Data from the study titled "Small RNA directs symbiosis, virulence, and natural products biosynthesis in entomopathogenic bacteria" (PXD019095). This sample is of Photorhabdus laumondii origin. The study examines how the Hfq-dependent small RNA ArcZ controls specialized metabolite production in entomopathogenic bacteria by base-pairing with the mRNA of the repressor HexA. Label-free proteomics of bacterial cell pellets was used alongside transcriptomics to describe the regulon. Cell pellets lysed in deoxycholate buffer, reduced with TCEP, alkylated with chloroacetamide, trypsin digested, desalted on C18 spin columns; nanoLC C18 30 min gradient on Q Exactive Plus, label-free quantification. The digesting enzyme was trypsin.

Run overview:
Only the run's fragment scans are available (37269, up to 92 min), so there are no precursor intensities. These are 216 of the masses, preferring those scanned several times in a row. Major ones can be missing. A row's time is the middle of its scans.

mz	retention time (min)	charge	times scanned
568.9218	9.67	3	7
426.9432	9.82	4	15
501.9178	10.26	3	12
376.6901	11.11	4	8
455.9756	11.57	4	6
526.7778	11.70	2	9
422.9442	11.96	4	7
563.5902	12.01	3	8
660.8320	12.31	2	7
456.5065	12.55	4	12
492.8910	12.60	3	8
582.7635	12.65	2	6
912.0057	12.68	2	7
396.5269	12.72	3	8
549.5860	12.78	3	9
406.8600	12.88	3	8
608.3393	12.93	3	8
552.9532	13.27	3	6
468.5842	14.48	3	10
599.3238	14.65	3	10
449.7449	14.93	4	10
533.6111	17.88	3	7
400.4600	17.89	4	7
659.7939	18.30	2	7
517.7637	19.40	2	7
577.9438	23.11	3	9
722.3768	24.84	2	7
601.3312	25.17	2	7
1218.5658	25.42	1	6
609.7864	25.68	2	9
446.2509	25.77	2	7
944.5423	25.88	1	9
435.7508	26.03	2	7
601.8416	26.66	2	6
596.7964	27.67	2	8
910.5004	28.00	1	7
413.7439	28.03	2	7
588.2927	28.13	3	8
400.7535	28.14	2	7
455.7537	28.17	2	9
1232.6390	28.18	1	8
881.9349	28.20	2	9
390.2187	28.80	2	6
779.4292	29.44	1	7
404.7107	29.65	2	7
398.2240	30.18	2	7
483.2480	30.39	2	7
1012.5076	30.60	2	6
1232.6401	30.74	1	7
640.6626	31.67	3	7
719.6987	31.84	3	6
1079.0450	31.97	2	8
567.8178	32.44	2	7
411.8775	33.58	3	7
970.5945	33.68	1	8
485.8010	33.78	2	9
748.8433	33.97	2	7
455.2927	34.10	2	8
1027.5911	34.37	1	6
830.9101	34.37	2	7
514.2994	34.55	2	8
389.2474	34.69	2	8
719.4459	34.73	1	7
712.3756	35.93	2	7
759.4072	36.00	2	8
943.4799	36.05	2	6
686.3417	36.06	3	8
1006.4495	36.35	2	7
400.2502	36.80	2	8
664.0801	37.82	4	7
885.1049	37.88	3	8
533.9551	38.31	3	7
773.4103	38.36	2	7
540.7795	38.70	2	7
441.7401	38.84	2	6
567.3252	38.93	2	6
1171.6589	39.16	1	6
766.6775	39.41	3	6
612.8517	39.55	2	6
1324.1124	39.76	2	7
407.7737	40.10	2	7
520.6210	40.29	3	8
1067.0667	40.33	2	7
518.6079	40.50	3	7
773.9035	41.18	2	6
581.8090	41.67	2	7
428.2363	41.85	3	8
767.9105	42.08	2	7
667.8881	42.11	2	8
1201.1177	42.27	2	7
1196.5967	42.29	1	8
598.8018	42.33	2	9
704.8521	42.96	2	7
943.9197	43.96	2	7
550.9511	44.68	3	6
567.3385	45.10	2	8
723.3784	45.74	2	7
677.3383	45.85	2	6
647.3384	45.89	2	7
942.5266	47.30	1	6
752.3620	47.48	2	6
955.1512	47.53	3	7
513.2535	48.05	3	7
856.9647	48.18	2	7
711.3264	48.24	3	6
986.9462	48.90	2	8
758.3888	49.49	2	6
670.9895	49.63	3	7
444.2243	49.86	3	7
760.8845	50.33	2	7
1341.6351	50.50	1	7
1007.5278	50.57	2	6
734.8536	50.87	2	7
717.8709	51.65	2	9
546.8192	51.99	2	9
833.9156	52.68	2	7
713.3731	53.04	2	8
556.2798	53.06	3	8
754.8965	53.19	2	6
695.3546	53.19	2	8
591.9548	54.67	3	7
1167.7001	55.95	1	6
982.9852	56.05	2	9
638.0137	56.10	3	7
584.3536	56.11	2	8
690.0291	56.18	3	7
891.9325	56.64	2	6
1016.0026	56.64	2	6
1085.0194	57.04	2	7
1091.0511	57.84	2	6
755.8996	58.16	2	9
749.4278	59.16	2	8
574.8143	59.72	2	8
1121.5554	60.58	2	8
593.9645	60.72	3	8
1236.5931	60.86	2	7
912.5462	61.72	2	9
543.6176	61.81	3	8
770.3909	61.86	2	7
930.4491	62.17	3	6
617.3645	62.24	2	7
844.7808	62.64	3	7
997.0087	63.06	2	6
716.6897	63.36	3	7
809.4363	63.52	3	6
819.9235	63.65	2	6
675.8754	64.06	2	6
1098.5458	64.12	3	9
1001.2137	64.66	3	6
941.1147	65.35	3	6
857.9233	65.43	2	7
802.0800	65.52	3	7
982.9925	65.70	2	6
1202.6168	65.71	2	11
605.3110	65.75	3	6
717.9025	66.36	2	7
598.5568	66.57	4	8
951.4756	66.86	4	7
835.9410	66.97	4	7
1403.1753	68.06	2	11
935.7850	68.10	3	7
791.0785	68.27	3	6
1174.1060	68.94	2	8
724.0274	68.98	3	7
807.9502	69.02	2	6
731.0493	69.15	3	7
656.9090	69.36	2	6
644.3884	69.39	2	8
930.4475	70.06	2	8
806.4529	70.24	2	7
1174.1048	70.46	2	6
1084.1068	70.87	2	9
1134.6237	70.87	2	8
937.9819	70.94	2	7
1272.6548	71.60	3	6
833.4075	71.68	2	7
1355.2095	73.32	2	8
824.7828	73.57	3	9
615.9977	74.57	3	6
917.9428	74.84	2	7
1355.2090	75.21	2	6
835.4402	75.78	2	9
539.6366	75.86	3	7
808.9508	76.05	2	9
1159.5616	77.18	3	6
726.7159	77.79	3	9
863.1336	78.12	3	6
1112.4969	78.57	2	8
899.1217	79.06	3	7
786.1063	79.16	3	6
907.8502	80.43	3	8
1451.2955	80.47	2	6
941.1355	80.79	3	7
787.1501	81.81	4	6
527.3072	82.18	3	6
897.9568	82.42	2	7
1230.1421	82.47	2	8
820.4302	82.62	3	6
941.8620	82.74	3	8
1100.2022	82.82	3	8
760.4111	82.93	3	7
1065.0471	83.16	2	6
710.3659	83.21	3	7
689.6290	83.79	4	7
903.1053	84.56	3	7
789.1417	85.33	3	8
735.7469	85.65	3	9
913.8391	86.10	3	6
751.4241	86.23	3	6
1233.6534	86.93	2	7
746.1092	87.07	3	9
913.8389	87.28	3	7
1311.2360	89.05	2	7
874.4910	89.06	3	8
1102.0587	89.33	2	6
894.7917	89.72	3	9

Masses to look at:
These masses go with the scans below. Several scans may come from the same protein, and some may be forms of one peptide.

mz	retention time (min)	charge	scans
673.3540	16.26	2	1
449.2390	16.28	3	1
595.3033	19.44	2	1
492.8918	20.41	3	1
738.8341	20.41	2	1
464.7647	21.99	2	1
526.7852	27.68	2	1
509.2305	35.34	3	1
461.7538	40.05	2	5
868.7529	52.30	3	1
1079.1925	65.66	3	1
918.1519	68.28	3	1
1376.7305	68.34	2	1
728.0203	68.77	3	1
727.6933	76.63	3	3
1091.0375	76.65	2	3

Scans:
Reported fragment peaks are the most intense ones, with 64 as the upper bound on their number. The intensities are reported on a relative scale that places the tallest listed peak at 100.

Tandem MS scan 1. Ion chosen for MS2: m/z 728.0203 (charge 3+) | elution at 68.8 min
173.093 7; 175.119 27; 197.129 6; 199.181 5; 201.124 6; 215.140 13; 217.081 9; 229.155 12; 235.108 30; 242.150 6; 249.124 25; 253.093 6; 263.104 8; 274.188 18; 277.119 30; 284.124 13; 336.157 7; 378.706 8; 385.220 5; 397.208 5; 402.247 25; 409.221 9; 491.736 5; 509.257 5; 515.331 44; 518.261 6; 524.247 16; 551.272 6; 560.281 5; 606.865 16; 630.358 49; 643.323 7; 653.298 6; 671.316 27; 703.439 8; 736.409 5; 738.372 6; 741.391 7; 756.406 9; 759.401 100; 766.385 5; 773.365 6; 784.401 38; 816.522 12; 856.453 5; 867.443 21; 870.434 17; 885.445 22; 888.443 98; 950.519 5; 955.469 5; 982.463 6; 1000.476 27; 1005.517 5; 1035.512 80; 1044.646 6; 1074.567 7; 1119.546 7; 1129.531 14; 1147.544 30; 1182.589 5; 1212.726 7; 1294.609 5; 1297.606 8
Peptide call: GTLHDFLTN(deam)FFEEDLQVR (0.99)
Fragment annotation: y6 (759.401), y7 (888.443), y8 (1035.512), y5 (630.358), y4 (515.331), b7 (784.401), b10 (1147.544), int(FE) (277.119), int(DF-CO) (235.108), b9 (1000.476), y1 (175.119), b6 (671.316), y3 (402.247), int(FE-CO) (249.124), b8 (885.445), b8-H2O (867.443), y2 (274.188), y7-H2O (870.434), b5 (524.247), b10-H2O (1129.531), int(TL) (215.140), a7 (756.406), int(TN(deam)) (217.081), b4 (409.221), y10 (1297.606), int(DF) (263.104), a6 (643.323), a10 (1119.546), y6-H2O (741.391), y8++ (518.261), int(HD) (253.093), b9-H2O (982.463), int(LQ) (242.150), int(TL-H2O) (197.129), y3-NH3 (385.220), y9 (1182.589), b7-H2O (766.385), y8-H2O++ (509.257), b9-H2O++ (491.736), b11 (1294.609)

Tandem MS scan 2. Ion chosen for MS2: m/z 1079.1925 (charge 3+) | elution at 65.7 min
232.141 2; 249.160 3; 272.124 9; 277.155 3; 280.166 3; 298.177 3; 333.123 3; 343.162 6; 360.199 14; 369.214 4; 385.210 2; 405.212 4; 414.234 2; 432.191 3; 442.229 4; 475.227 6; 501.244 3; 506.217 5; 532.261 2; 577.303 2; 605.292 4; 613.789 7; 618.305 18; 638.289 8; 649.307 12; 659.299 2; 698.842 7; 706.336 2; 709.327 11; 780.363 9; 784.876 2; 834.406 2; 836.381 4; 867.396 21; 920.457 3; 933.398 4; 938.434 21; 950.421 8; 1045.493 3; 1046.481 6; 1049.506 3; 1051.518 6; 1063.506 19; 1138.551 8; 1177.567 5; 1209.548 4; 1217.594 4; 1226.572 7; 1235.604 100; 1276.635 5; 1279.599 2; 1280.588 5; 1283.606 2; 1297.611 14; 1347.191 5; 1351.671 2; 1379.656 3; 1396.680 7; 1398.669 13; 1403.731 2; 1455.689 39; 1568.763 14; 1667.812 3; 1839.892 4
Peptide call: IYQTSNENIYAVGDVIGYPSLASAAYDQGR (0.99)
Fragment annotation: y12 (1235.604), y14 (1455.689), y8 (867.396), y9 (938.434), b9 (1063.506), y12++ (618.305), y3 (360.199), b11 (1297.611), y13 (1398.669), y6 (709.327), int(VGD) (272.124), y7 (780.363), b8 (950.421), y5 (638.289), y11 (1138.551), b10 (1226.572), b12 (1396.680), int(AVGD) (343.162), y10 (1051.518), b9-NH3 (1046.481), y4 (475.227), b11-NH3 (1280.588), b3 (405.212), y18 (1839.892), int(PSLA) (369.214), b8-NH3 (933.398), b7 (836.381), b10-NH3 (1209.548), y12-H2O (1217.594), int(PSL) (298.177), int(PSL-H2O) (280.166), b12-NH3 (1379.656), y18++ (920.457), a2 (249.160), b2 (277.155), b9-H2O (1045.493), y2 (232.141), b11-H2O (1279.599), int(GDVI) (385.210)

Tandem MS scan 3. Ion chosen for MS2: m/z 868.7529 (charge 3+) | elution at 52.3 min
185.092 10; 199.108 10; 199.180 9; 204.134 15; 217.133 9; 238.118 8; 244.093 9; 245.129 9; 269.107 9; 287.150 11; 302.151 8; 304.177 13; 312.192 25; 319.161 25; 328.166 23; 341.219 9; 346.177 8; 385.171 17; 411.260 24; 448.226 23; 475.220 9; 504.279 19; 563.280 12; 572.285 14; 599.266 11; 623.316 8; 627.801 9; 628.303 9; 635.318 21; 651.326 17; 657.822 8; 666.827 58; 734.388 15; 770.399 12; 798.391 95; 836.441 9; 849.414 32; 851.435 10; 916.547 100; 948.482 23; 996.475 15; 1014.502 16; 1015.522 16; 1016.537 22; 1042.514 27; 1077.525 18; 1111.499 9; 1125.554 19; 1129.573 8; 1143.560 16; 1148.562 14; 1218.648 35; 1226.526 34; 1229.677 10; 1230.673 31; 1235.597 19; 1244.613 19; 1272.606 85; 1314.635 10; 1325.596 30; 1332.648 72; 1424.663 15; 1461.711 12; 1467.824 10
Peptide call: FRPSYFPFTEPSAEVDVMGKN(deam)GK (0.98)
Fragment annotation: b6 (798.391), b10 (1272.606), y13 (1332.648), y13++ (666.827), y8 (849.414), b8 (1042.514), y3 (319.161), y9 (948.482), b7++ (448.226), int(PFT-H2O) (328.166), y6 (635.318), y12 (1235.597), b9-H2O (1125.554), y5 (504.279), a10 (1244.613), y10 (1077.525), int(EPSA) (385.171), b5 (651.326), b9 (1143.560), y2 (204.134), y7 (734.388), y11 (1148.562), b9++ (572.285), b2 (304.177), a6 (770.399), b9-H2O++ (563.280), b2-NH3 (287.150), int(PSAEVD) (599.266), y13-H2O (1314.635), int(PS) (185.092), b10-H2O++ isotope (628.303), int(FP) (245.129), b10-H2O++ (627.801), int(PFTE) (475.220), int(FP-CO) (217.133), int(PFT) (346.177), y13-H2O++ (657.822)

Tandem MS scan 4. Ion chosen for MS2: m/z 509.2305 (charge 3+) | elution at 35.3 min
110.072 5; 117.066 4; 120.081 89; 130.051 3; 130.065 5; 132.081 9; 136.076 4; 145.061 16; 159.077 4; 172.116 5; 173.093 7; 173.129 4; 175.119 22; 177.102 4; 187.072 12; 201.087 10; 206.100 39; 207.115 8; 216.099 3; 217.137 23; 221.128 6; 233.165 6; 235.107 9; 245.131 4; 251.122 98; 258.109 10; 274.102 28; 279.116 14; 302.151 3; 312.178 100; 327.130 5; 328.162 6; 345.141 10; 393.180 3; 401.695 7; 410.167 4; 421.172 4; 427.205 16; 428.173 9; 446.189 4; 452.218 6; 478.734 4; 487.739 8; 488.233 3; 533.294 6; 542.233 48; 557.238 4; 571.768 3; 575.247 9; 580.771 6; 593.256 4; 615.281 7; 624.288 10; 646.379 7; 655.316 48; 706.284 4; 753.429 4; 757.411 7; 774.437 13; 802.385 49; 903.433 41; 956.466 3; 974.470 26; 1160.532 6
Peptide call: MFSGEATFIDDHR (0.99)
Fragment annotation: y2 (312.178), a2 (251.122), imm(F) (120.081), y6 (802.385), y5 (655.316), y4 (542.233), y7 (903.433), int(SGE) (274.102), y8 (974.470), y1 (175.119), y3 (427.205), int(SG) (145.061), b2 (279.116), int(GE) (187.072), int(EA) (201.087), y11++ (624.288), int(GEA) (258.109), int(SGEA) (345.141), int(FS) (235.107), int(FS-CO) (207.115), y8++ (487.739), y6++ (401.695), y11-H2O++ (615.281), int(AT) (173.093), y10++ (580.771), y7++ (452.218), y10 (1160.532), y5++ (328.162), imm(H) (110.072), y8-H2O++ (478.734), b7-H2O (706.284), int(GE-CO) (159.077), int(SG-CO) (117.066), int(FSGE) (421.172), y8-H2O (956.466), y6-NH3++ (393.180), y10-H2O++ (571.768), y8++ isotope (488.233)

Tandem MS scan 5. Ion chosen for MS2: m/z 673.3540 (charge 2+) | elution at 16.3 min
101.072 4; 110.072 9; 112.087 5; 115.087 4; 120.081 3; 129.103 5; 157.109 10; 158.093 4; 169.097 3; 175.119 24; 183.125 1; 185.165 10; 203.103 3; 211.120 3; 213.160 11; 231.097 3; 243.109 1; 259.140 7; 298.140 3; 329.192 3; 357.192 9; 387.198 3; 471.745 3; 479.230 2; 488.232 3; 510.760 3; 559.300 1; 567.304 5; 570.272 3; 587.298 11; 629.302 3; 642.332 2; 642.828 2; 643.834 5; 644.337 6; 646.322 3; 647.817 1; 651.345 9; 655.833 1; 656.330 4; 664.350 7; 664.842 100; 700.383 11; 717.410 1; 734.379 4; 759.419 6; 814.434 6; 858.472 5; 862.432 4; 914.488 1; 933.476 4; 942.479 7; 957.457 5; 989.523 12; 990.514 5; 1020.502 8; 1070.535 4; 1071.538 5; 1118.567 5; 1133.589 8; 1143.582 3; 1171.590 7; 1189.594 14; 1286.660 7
Peptide call: RAEMVINQQTR (0.99)
Fragment annotation: parent-NH3++ (664.842), y1 (175.119), y10 (1189.594), y8 (989.523), b5 (587.298), b6 (700.383), int(VI) (213.160), int(VI-CO) (185.165), y1-H2O (157.109), b3 (357.192), b10 (1171.590), parent-H2O++ (664.350), b8 (942.479), y2-NH3 (259.140), y6 (759.419), b7 (814.434), y8 isotope (990.514), imm(R-NH3) (112.087), y9 (1118.567), y7 (858.472), b9 isotope (1071.538), b9 (1070.535), y1-NH3 (158.093), imm(Q) (101.072), y5 (646.322), y5-NH3 (629.302), b5-NH3 (570.272), y3-NH3 (387.198), b4 (488.232), b8++ (471.745), a10 (1143.582), a3 (329.192), b2-NH3 (211.120), a5 (559.300), a8 (914.488), int(NQ) (243.109)

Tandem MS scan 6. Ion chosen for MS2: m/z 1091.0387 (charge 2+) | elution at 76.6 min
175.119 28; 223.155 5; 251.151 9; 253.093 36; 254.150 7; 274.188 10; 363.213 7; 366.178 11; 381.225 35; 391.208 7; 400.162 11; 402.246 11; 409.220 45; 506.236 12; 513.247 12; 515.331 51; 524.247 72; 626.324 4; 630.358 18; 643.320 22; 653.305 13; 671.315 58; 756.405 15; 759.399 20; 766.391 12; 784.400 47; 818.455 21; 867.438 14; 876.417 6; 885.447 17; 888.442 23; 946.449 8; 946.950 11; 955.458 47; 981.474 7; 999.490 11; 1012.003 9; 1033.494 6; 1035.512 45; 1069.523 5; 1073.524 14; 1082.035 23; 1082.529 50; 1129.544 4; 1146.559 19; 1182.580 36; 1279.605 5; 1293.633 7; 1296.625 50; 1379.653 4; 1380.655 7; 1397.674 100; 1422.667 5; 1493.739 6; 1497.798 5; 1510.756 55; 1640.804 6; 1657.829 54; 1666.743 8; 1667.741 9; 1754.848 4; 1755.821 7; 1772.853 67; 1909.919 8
Against scan 1, the neutral mass is about 0.98 Da lighter. The peaks in common include that scan's y2, y3, y4, y5, y6, y7, y8 and y9. Shifted by that mass: scan 1's b9 to 999.490, b10 to 1146.559, b11 to 1293.633, y10 to 1296.625.
Peptide call: GTLHDFLTNFFEEDLQVR (0.99)
Fragment annotation: y11 (1397.674), b5 (524.247), y14 (1772.853), b6 (671.315), y12 (1510.756), y13 (1657.829), y4 (515.331), y10 (1296.625), parent-NH3++ (1082.529), y15++ (955.458), b7 (784.400), b4 (409.220), y8 (1035.512), int(HD) (253.093), y9 (1182.580), a4 (381.225), y1 (175.119), parent-H2O++ (1082.035), y7 (888.442), a6 (643.320), y6 (759.399), b10 (1146.559), y5 (630.358), b8 (885.447), a7 (756.405), b8-H2O (867.438), b6-H2O (653.305), b7-H2O (766.391), b5-H2O (506.236), int(LHDF) (513.247), b9 (999.490), int(LHD) (366.178), int(HDF) (400.162), y3 (402.246), y15-NH3++ (946.950), y2 (274.188), int(LH) (251.151), b14 isotope (1667.741), y16++ (1012.003), y15 (1909.919), y15-H2O++ (946.449), b14 (1666.743), b11 (1293.633), y14-NH3 (1755.821), b9-H2O (981.474), b3-H2O (254.150), b4-H2O (391.208), y11-NH3 (1380.655), y13-NH3 (1640.804), y12-NH3 (1493.739), int(LH-CO) (223.155), y10-NH3 (1279.605), b12 (1422.667), y11-H2O (1379.653), y14-H2O (1754.848)

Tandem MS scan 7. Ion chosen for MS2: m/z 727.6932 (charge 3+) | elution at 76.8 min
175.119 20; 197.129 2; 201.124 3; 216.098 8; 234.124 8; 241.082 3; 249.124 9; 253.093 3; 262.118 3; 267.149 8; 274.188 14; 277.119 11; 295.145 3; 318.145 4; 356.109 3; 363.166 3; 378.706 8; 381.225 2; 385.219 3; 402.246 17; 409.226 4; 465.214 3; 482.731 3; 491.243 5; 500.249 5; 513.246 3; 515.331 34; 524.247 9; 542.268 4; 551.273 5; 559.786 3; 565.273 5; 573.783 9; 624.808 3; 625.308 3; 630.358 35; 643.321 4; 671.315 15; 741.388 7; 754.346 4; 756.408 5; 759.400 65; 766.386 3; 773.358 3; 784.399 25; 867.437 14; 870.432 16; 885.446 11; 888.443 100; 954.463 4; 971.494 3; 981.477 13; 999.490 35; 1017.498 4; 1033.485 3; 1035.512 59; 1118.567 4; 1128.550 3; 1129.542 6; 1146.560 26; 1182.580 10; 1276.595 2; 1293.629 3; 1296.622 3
The same neutral mass as scan 6, at another charge and at about the same time. Recurring here: that scan's y3, y4, y5, y6, y7, y8, y9 and y10.
Peptide call: GTLHDFLTNFFEEDLQVR (0.99)
Fragment annotation: y7 (888.443), y6 (759.400), y8 (1035.512), y5 (630.358), b9 (999.490), y4 (515.331), b10 (1146.560), b7 (784.399), y1 (175.119), y3 (402.246), y7-H2O (870.432), b6 (671.315), y2 (274.188), b8-H2O (867.437), b9-H2O (981.477), b8 (885.446), int(FE) (277.119), y9 (1182.580), b5 (524.247), int(FE-CO) (249.124), b10++ (573.783), int(NF-CO) (234.124), int(TN) (216.098), int(FF-CO) (267.149), y6-H2O (741.388), b10-NH3 (1129.542), b9-H2O++ (491.243), b9++ (500.249), b10-NH3++ (565.273), a7 (756.408), a10 (1118.567), a6 (643.321), y8-H2O (1017.498), y10 (1296.622), b7-H2O (766.386), int(TNF) (363.166), int(FF) (295.145), y3-NH3 (385.219), b10-H2O (1128.550), int(HD) (253.093), a9 (971.494), b11 (1293.629), int(LHDF) (513.246), int(NF) (262.118), b11-NH3 (1276.595)

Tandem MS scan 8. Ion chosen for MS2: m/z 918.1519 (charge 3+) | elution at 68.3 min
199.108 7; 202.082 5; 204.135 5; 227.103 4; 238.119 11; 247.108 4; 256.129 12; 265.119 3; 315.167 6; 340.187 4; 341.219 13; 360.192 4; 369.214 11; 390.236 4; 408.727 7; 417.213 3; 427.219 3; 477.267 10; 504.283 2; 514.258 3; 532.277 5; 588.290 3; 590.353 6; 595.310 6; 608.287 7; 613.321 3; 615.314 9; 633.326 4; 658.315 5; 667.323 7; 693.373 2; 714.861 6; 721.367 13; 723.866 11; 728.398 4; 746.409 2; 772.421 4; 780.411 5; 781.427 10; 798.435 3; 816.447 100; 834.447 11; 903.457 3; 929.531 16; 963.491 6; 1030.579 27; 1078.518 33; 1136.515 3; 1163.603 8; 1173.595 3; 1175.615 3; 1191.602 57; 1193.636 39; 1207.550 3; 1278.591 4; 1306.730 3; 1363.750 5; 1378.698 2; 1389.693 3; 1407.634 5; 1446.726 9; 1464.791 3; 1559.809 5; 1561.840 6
Peptide call: GNAEVHLIEDIPTGIYTIPEISSVGK (0.99)
Fragment annotation: y8 (816.447), b11 (1191.602), y11 (1193.636), b10 (1078.518), y10 (1030.579), y9 (929.531), b7 (721.367), int(PTG) (256.129), b14++ (723.866), int(PTG-H2O) (238.119), int(IPTG) (369.214), b8 (834.447), y15++ (781.427), y5 (477.267), b14 (1446.726), a11 (1163.603), y8++ (408.727), int(PT) (199.108), y6 (590.353), b9 (963.491), b14-H2O++ (714.861), y15 (1561.840), y13 (1363.750), b15++ (780.411), int(PTGIY) (532.277), b15 (1559.809), y2 (204.135), int(IPE) (340.187), int(PE) (227.103), y4 (390.236), int(PTGIYT) (633.326), y15-H2O++ (772.421), int(YT-H2O) (247.108), y14 (1464.791), y8-H2O (798.435), int(PEISSV) (613.321), b13 (1389.693), b11-H2O (1173.595), int(DIPT) (427.219), int(PEISS) (514.258), int(YT) (265.119), y12 (1306.730), b17-H2O++ (903.457), a7 (693.373)

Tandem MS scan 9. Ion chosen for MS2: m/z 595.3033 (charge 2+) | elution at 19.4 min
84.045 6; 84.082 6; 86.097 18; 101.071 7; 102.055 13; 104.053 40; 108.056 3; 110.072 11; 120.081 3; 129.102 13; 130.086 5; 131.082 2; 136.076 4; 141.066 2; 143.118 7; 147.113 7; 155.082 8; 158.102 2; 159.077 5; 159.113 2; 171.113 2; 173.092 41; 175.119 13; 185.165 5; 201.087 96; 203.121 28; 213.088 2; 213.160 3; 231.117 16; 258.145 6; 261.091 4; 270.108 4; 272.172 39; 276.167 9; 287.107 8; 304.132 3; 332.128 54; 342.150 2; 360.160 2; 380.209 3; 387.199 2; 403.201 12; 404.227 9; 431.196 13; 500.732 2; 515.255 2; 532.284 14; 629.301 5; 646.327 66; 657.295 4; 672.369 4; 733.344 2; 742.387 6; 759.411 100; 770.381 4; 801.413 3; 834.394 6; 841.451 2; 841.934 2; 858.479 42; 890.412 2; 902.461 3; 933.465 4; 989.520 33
Against scan 5, this peptide measures about 156.10 Da lighter. Recurring here: that scan's y1, y5, y6, y7 and y8. Shifted by that mass: scan 5's b3 to 201.087 (b2 here), b4 to 332.128 (b3 here), b5 to 431.196 (b4 here).
Peptide call: AEMVINQQTR (0.99)
Fragment annotation: y6 (759.411), b2 (201.087), y5 (646.327), b3 (332.128), y7 (858.479), a2 (173.092), imm(M) (104.053), y8 (989.520), int(MV-CO) (203.121), imm(L/I) (86.097), int(MV) (231.117), y4 (532.284), imm(E) (102.055), y1 (175.119), b4 (431.196), a4 (403.201), y3 (404.227), y2 (276.167), imm(Q) (101.071), y6-NH3 (742.387), imm(E-H2O) (84.045), y5-NH3 (629.301), int(VI-CO) (185.165), int(EM) (261.091), int(VI) (213.160), a3 (304.132), y6++ (380.209), int(EMV-H2O) (342.150), y3-NH3 (387.199), int(EMV) (360.160), y4-NH3 (515.255), y7-NH3 (841.451)

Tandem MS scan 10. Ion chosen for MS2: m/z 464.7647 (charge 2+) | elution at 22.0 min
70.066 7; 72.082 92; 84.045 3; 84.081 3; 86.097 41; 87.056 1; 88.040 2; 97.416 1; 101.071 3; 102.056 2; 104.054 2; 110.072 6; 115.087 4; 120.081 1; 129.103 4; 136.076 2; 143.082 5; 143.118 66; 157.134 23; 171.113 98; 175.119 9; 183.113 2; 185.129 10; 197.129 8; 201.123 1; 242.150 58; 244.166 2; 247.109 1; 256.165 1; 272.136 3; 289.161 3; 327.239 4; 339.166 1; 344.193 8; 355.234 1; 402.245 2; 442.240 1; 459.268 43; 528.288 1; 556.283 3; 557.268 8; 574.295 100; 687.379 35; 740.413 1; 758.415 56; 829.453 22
Peptide call: VAALN(deam)GLNR (0.90)
Fragment annotation: y5 (574.295), b2 (171.113), imm(V) (72.082), a2 (143.118), b3 (242.150), y7 (758.415), y4 (459.268), imm(L/I) (86.097), y6 (687.379), int(AL-CO) (157.134), y8 (829.453), int(AL) (185.129), y1 (175.119), y5-NH3 (557.268), y6++ (344.193), int(AA) (143.082), int(AA-CO) (115.087), a4 (327.239), y2 (289.161), y2-NH3 (272.136), y3 (402.245), y4-NH3 (442.240), b4 (355.234), int(AAL) (256.165), imm(N) (87.056)

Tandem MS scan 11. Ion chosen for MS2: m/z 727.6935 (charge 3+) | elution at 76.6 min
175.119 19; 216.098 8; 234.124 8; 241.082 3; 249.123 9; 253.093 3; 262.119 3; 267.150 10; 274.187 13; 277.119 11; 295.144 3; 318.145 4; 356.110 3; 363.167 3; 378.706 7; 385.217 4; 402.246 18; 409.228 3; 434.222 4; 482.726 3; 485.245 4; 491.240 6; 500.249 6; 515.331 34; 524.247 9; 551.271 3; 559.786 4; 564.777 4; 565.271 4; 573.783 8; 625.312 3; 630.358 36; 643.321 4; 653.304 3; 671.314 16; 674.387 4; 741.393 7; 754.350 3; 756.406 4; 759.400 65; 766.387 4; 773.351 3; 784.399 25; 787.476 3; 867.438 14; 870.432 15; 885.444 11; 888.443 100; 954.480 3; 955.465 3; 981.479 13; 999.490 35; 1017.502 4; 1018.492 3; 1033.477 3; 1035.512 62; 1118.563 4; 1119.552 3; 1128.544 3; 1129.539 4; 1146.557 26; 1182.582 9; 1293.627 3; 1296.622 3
The same precursor as scan 7 and at about the same time. The peaks in common include that scan's y3, y4, y5, y6, y7, y8, y9 and y10.
Peptide call: GTLHDFLTNFFEEDLQVR (0.99)
Fragment annotation: y7 (888.443), y6 (759.400), y8 (1035.512), y5 (630.358), b9 (999.490), y4 (515.331), b10 (1146.557), b7 (784.399), y1 (175.119), y3 (402.246), b6 (671.314), y7-H2O (870.432), b8-H2O (867.438), y2 (274.187), b9-H2O (981.479), int(FE) (277.119), b8 (885.444), int(FF-CO) (267.150), int(FE-CO) (249.123), y9 (1182.582), b5 (524.247), b10++ (573.783), int(TN) (216.098), int(NF-CO) (234.124), y6-H2O (741.393), b9++ (500.249), b9-H2O++ (491.240), b10-NH3 (1129.539), a7 (756.406), y3-NH3 (385.217), b10-NH3++ (565.271), b7-H2O (766.387), y8-H2O (1017.502), b8-H2O++ (434.222), a10 (1118.563), b10-H2O++ (564.777), a6 (643.321), b6-H2O (653.304), int(TNF) (363.167), int(FF) (295.144), y10 (1296.622), b11 (1293.627), int(HD) (253.093), a10 isotope (1119.552), int(NF) (262.119), b10-H2O (1128.544), y8-NH3 (1018.492), y15++ (955.465)

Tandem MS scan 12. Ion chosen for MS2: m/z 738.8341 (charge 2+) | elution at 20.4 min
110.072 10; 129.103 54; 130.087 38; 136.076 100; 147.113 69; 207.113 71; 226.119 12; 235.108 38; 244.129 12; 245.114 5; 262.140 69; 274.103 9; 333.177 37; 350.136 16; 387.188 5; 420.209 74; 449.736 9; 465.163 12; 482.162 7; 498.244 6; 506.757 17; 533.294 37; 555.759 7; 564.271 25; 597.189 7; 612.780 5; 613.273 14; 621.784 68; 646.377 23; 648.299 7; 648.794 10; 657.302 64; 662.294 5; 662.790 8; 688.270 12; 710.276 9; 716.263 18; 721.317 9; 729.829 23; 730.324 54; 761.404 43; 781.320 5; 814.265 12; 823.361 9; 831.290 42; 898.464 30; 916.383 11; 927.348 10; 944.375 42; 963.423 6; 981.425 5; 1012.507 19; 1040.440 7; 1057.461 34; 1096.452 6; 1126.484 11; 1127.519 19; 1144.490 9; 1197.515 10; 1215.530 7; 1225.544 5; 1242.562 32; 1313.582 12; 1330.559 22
Peptide call: YADDNHDILSADK (0.99)
Fragment annotation: imm(Y) (136.076), y4 (420.209), a2 (207.113), y2 (262.140), y1 (147.113), y11++ (621.784), y12++ (657.302), parent-NH3++ (730.324), y1-H2O (129.103), y7 (761.404), b8 (944.375), b7 (831.290), y1-NH3 (130.087), b2 (235.108), y5 (533.294), y3 (333.177), b9 (1057.461), y11 (1242.562), y8 (898.464), y10++ (564.271), parent-H2O++ (729.829), y6 (646.377), b12 (1330.559), y9 (1012.507), b6 (716.263), y9++ (506.757), b3 (350.136), y11-NH3++ (613.273), b7-NH3 (814.265), y2-H2O (244.129), a6 (688.270), b4 (465.163), a8 (916.383), b10-H2O (1126.484), y12-NH3++ (648.794), b8-NH3 (927.348), imm(H) (110.072), b11-H2O (1197.515), b10 (1144.490), y8++ (449.736), int(SAD) (274.103), y10-NH3++ (555.759), b9-NH3 (1040.440), y12-H2O++ (648.299), int(DDNH) (482.162), b11 (1215.530), y9-NH3++ (498.244), y11-NH3 (1225.544), y11-H2O++ (612.780), int(LSAD) (387.188), y2-NH3 (245.114)

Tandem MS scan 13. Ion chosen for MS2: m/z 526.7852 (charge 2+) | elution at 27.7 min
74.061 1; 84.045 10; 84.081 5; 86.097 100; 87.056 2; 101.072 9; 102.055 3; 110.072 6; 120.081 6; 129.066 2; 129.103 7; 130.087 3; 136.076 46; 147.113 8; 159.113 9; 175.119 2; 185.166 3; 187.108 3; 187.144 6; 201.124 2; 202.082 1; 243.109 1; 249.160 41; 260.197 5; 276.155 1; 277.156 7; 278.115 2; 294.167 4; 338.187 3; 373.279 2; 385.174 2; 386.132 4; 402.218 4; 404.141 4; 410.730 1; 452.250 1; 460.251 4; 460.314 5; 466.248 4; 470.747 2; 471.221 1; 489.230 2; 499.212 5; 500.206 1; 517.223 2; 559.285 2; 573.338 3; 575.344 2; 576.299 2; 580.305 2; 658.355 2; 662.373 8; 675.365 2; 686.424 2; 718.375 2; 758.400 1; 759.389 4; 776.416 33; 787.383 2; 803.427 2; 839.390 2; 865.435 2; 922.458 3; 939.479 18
Peptide call: IYNSDSILK (0.99)
Fragment annotation: imm(L/I) (86.097), imm(Y) (136.076), a2 (249.160), y7 (776.416), y8 (939.479), y1 (147.113), y6 (662.373), b2 (277.156), y1-H2O (129.103), y2 (260.197), y4 (460.314), imm(K-NH3) (84.081), int(NSDS) (404.141), y7-NH3 (759.389), y1-NH3 (130.087), y8-NH3 (922.458), y5 (575.344), imm(N) (87.056), int(YN) (278.115), y3 (373.279), int(SI) (201.124), int(NS) (202.082), y7-H2O (758.400)

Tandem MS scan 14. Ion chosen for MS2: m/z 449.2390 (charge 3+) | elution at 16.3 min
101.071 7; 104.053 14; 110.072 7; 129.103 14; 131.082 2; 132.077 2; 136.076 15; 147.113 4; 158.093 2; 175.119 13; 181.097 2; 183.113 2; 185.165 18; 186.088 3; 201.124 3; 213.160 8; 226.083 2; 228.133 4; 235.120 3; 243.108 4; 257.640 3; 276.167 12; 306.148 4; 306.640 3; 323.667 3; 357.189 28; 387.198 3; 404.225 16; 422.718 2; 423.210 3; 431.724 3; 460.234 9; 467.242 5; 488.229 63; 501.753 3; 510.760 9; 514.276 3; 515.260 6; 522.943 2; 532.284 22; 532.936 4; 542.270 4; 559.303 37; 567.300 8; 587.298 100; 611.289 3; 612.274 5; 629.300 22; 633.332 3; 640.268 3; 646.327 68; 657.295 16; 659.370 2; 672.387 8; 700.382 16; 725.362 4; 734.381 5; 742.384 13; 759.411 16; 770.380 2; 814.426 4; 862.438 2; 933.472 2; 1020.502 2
The same neutral mass as scan 5, in a different charge state and at about the same time. The peaks in common include that scan's b3, b4, b5, b6, b7, y1, y5 and y6.
Peptide call: RAEMVINQQTR (0.99)
Fragment annotation: b5 (587.298), y5 (646.327), b4 (488.229), a5 (559.303), b3 (357.189), y4 (532.284), y5-NH3 (629.300), int(VI-CO) (185.165), y6 (759.411), y3 (404.225), b6 (700.382), imm(M) (104.053), y1 (175.119), y6-NH3 (742.384), y2 (276.167), a4 (460.234), int(VI) (213.160), a6 (672.387), imm(Q) (101.071), y4-NH3 (515.260), b7 (814.426), int(NQ) (243.108), int(IN) (228.133), y3-NH3 (387.198), y4-H2O++ (257.640), y4-H2O (514.276), y5++ (323.667), y1-NH3 (158.093)

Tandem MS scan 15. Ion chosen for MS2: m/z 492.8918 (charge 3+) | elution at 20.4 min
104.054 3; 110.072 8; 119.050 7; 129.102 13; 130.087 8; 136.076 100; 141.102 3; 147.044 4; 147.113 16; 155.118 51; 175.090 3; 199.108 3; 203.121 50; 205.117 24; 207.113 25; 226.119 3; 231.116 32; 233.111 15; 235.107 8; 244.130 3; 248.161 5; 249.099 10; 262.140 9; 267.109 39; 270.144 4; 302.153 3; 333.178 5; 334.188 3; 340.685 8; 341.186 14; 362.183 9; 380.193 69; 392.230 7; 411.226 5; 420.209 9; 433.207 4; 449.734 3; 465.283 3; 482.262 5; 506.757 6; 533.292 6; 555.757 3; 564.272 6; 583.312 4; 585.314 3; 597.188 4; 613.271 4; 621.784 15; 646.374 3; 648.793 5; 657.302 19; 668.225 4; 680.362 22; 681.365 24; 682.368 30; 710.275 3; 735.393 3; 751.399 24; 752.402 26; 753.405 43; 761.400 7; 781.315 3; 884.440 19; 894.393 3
The same neutral mass as scan 12, at another charge and at about the same time. The peaks in common include that scan's y5, y6, y7, y8++, y9++, y10++, y11++ and y12++.
Peptide call: YADDNHDILSADK (0.99)
Fragment annotation: imm(Y) (136.076), a2 (207.113), y12++ (657.302), y1 (147.113), y11++ (621.784), y1-H2O (129.102), y2 (262.140), y4 (420.209), b2 (235.107), y1-NH3 (130.087), imm(H) (110.072), y7 (761.400), y9++ (506.757), y10++ (564.272), y5 (533.292), y3 (333.178), y12-NH3++ (648.793), y11-NH3++ (613.271), y8++ (449.734), y2-H2O (244.130), y10-NH3++ (555.757), y6 (646.374)

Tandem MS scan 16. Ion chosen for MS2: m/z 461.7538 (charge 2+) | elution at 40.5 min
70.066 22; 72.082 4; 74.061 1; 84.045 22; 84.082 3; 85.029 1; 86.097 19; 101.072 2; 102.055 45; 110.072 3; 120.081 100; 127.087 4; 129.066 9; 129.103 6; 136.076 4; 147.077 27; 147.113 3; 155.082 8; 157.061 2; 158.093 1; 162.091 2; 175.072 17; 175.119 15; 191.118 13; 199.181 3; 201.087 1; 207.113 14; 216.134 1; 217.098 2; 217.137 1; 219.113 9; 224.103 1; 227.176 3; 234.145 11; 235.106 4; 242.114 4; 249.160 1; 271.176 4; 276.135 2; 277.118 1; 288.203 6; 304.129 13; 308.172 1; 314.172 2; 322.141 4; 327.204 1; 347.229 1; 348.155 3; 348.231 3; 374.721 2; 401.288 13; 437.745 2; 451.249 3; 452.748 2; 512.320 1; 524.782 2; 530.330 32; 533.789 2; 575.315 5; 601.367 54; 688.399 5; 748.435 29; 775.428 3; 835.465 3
Peptide call: SSFAEILR (0.99)
Fragment annotation: imm(F) (120.081), y5 (601.367), imm(E) (102.055), y4 (530.330), y6 (748.435), a2 (147.077), imm(E-H2O) (84.045), imm(L/I) (86.097), b2 (175.072), y1 (175.119), int(SF-CO) (207.113), int(FA-CO) (191.118), y3 (401.288), b3-H2O (304.129), int(FA) (219.113), y2 (288.203), int(SF) (235.106), y2-NH3 (271.176), b3 (322.141), int(IL-CO) (199.181), int(FAE) (348.155), int(IL) (227.176), y7 (835.465), b2-H2O (157.061), y6++ (374.721), int(SF-H2O) (217.098), int(AEI) (314.172), parent-H2O++ (452.748), y1-NH3 (158.093), int(AE) (201.087), y4-H2O (512.320)

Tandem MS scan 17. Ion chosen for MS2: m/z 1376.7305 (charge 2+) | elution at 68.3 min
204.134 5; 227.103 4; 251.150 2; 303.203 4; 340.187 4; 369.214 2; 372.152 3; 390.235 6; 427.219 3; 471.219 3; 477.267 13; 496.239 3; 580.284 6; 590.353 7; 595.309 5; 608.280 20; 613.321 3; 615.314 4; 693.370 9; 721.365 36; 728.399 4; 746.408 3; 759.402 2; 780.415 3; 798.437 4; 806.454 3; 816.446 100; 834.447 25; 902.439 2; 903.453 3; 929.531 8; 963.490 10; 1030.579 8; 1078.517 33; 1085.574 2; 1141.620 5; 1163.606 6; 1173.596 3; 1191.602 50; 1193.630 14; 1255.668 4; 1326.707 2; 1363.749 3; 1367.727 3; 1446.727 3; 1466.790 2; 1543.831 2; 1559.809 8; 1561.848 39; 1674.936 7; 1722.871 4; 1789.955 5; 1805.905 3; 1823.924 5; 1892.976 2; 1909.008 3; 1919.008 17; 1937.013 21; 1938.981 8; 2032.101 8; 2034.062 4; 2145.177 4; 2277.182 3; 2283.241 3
Same neutral mass as scan 8, at another charge and at about the same time. Recurring here: that scan's y4, y5, y6, y8, y9, y10, y13 and y15.
Peptide call: GNAEVHLIEDIPTGIYTIPEISSVGK (0.99)
Fragment annotation: y8 (816.446), b11 (1191.602), y15 (1561.848), b7 (721.365), b10 (1078.517), b8 (834.447), b18 (1937.013), b6 (608.280), y18 (1919.008), y5 (477.267), b9 (963.490), a7 (693.370), b15 (1559.809), y19 (2032.101), y10 (1030.579), y9 (929.531), y16 (1674.936), y6 (590.353), y4 (390.235), a11 (1163.606), a6 (580.284), b17 (1823.924), y17 (1789.955), y2 (204.134), y21++ (1141.620), b16 (1722.871), int(IPE) (340.187), int(PE) (227.103), y3 (303.203), y23++ (1255.668), b19 (2034.062), y8-H2O (798.437), y20 (2145.177), b4 (372.152), b17-H2O (1805.905), b17-H2O++ (903.453), int(DIPT) (427.219), a8 (806.454), y13 (1363.749), parent-H2O++ (1367.727), b15++ (780.415), a18 (1909.008), b14 (1446.727), b11-H2O (1173.596), b5 (471.219), int(PEISSV) (613.321), y15-H2O (1543.831), int(IPTG) (369.214), int(HL) (251.150)

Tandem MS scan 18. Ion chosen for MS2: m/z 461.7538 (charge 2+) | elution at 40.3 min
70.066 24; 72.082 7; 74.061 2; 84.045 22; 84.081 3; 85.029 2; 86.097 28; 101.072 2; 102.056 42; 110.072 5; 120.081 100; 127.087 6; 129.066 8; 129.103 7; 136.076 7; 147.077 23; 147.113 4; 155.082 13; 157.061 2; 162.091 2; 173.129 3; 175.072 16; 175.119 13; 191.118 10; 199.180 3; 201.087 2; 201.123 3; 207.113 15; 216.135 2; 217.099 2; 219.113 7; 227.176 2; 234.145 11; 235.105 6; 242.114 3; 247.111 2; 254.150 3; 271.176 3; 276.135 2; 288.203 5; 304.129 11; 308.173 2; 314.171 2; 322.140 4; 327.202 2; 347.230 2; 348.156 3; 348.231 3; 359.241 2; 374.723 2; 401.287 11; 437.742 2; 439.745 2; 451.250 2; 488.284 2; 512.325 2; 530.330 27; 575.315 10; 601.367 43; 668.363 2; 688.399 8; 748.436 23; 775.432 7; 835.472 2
The same precursor as scan 16 and at about the same time. The peaks in common include scan 16's y1, y2, y3, y4, y5, y6, y6++ and y7.
Peptide call: SSFAEILR (0.99)
Fragment annotation: imm(F) (120.081), y5 (601.367), imm(E) (102.056), imm(L/I) (86.097), y4 (530.330), y6 (748.436), a2 (147.077), imm(E-H2O) (84.045), b2 (175.072), y1 (175.119), b3-H2O (304.129), y3 (401.287), int(FA-CO) (191.118), int(FA) (219.113), y2 (288.203), b3 (322.140), y2-NH3 (271.176), int(IL-CO) (199.180), int(FAE) (348.156), y7 (835.472), int(IL) (227.176), b2-H2O (157.061), y6++ (374.723), int(AE) (201.087), int(AEI) (314.171), y4-H2O (512.325)
Probably mixed in: FSLSEAIR (2+, m/z 461.75): b2 (235.105), y3 (359.241), y4 (488.284), y5 (575.315), y6 (688.399), y7 (775.432)

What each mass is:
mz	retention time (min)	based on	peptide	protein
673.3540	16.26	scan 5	RAEMVINQQTR	sthA
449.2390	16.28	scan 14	RAEMVINQQTR	sthA
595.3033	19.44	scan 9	AEMVINQQTR	sthA
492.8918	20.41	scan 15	YADDNHDILSADK	sthA
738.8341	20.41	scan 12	YADDNHDILSADK	sthA
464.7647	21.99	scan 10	VAALN(deam)GLNR	sthA
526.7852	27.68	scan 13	IYNSDSILK	sthA
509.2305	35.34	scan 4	MFSGEATFIDDHR	sthA
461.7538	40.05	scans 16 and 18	SSFAEILR	sthA
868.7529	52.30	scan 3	FRPSYFPFTEPSAEVDVMGKN(deam)GK	pheS
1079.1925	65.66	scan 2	IYQTSNENIYAVGDVIGYPSLASAAYDQGR	sthA
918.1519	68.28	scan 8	GNAEVHLIEDIPTGIYTIPEISSVGK	sthA
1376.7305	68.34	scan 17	GNAEVHLIEDIPTGIYTIPEISSVGK	sthA
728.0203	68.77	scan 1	GTLHDFLTN(deam)FFEEDLQVR	pheS
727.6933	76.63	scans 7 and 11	GTLHDFLTNFFEEDLQVR	pheS
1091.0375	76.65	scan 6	GTLHDFLTNFFEEDLQVR	pheS

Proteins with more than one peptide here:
- Scans 1, 3, 6, 7 and 11: 2 peptides of Phenylalanine--tRNA ligase alpha subunit (pheS, Q7N3Q0). These scans cover residues 225-265 of its 327 residues.
- Scans 2, 4, 5, 8, 9, 10, 12, 13, 14, 15, 16, 17 and 18: 9 peptides of Soluble pyridine nucleotide transhydrogenase (sthA, Q7MBG9). These scans cover residues 80-98, 111-123, 128-140, 162-170, 297-326, 335-360 and 455-463 of its 465 residues.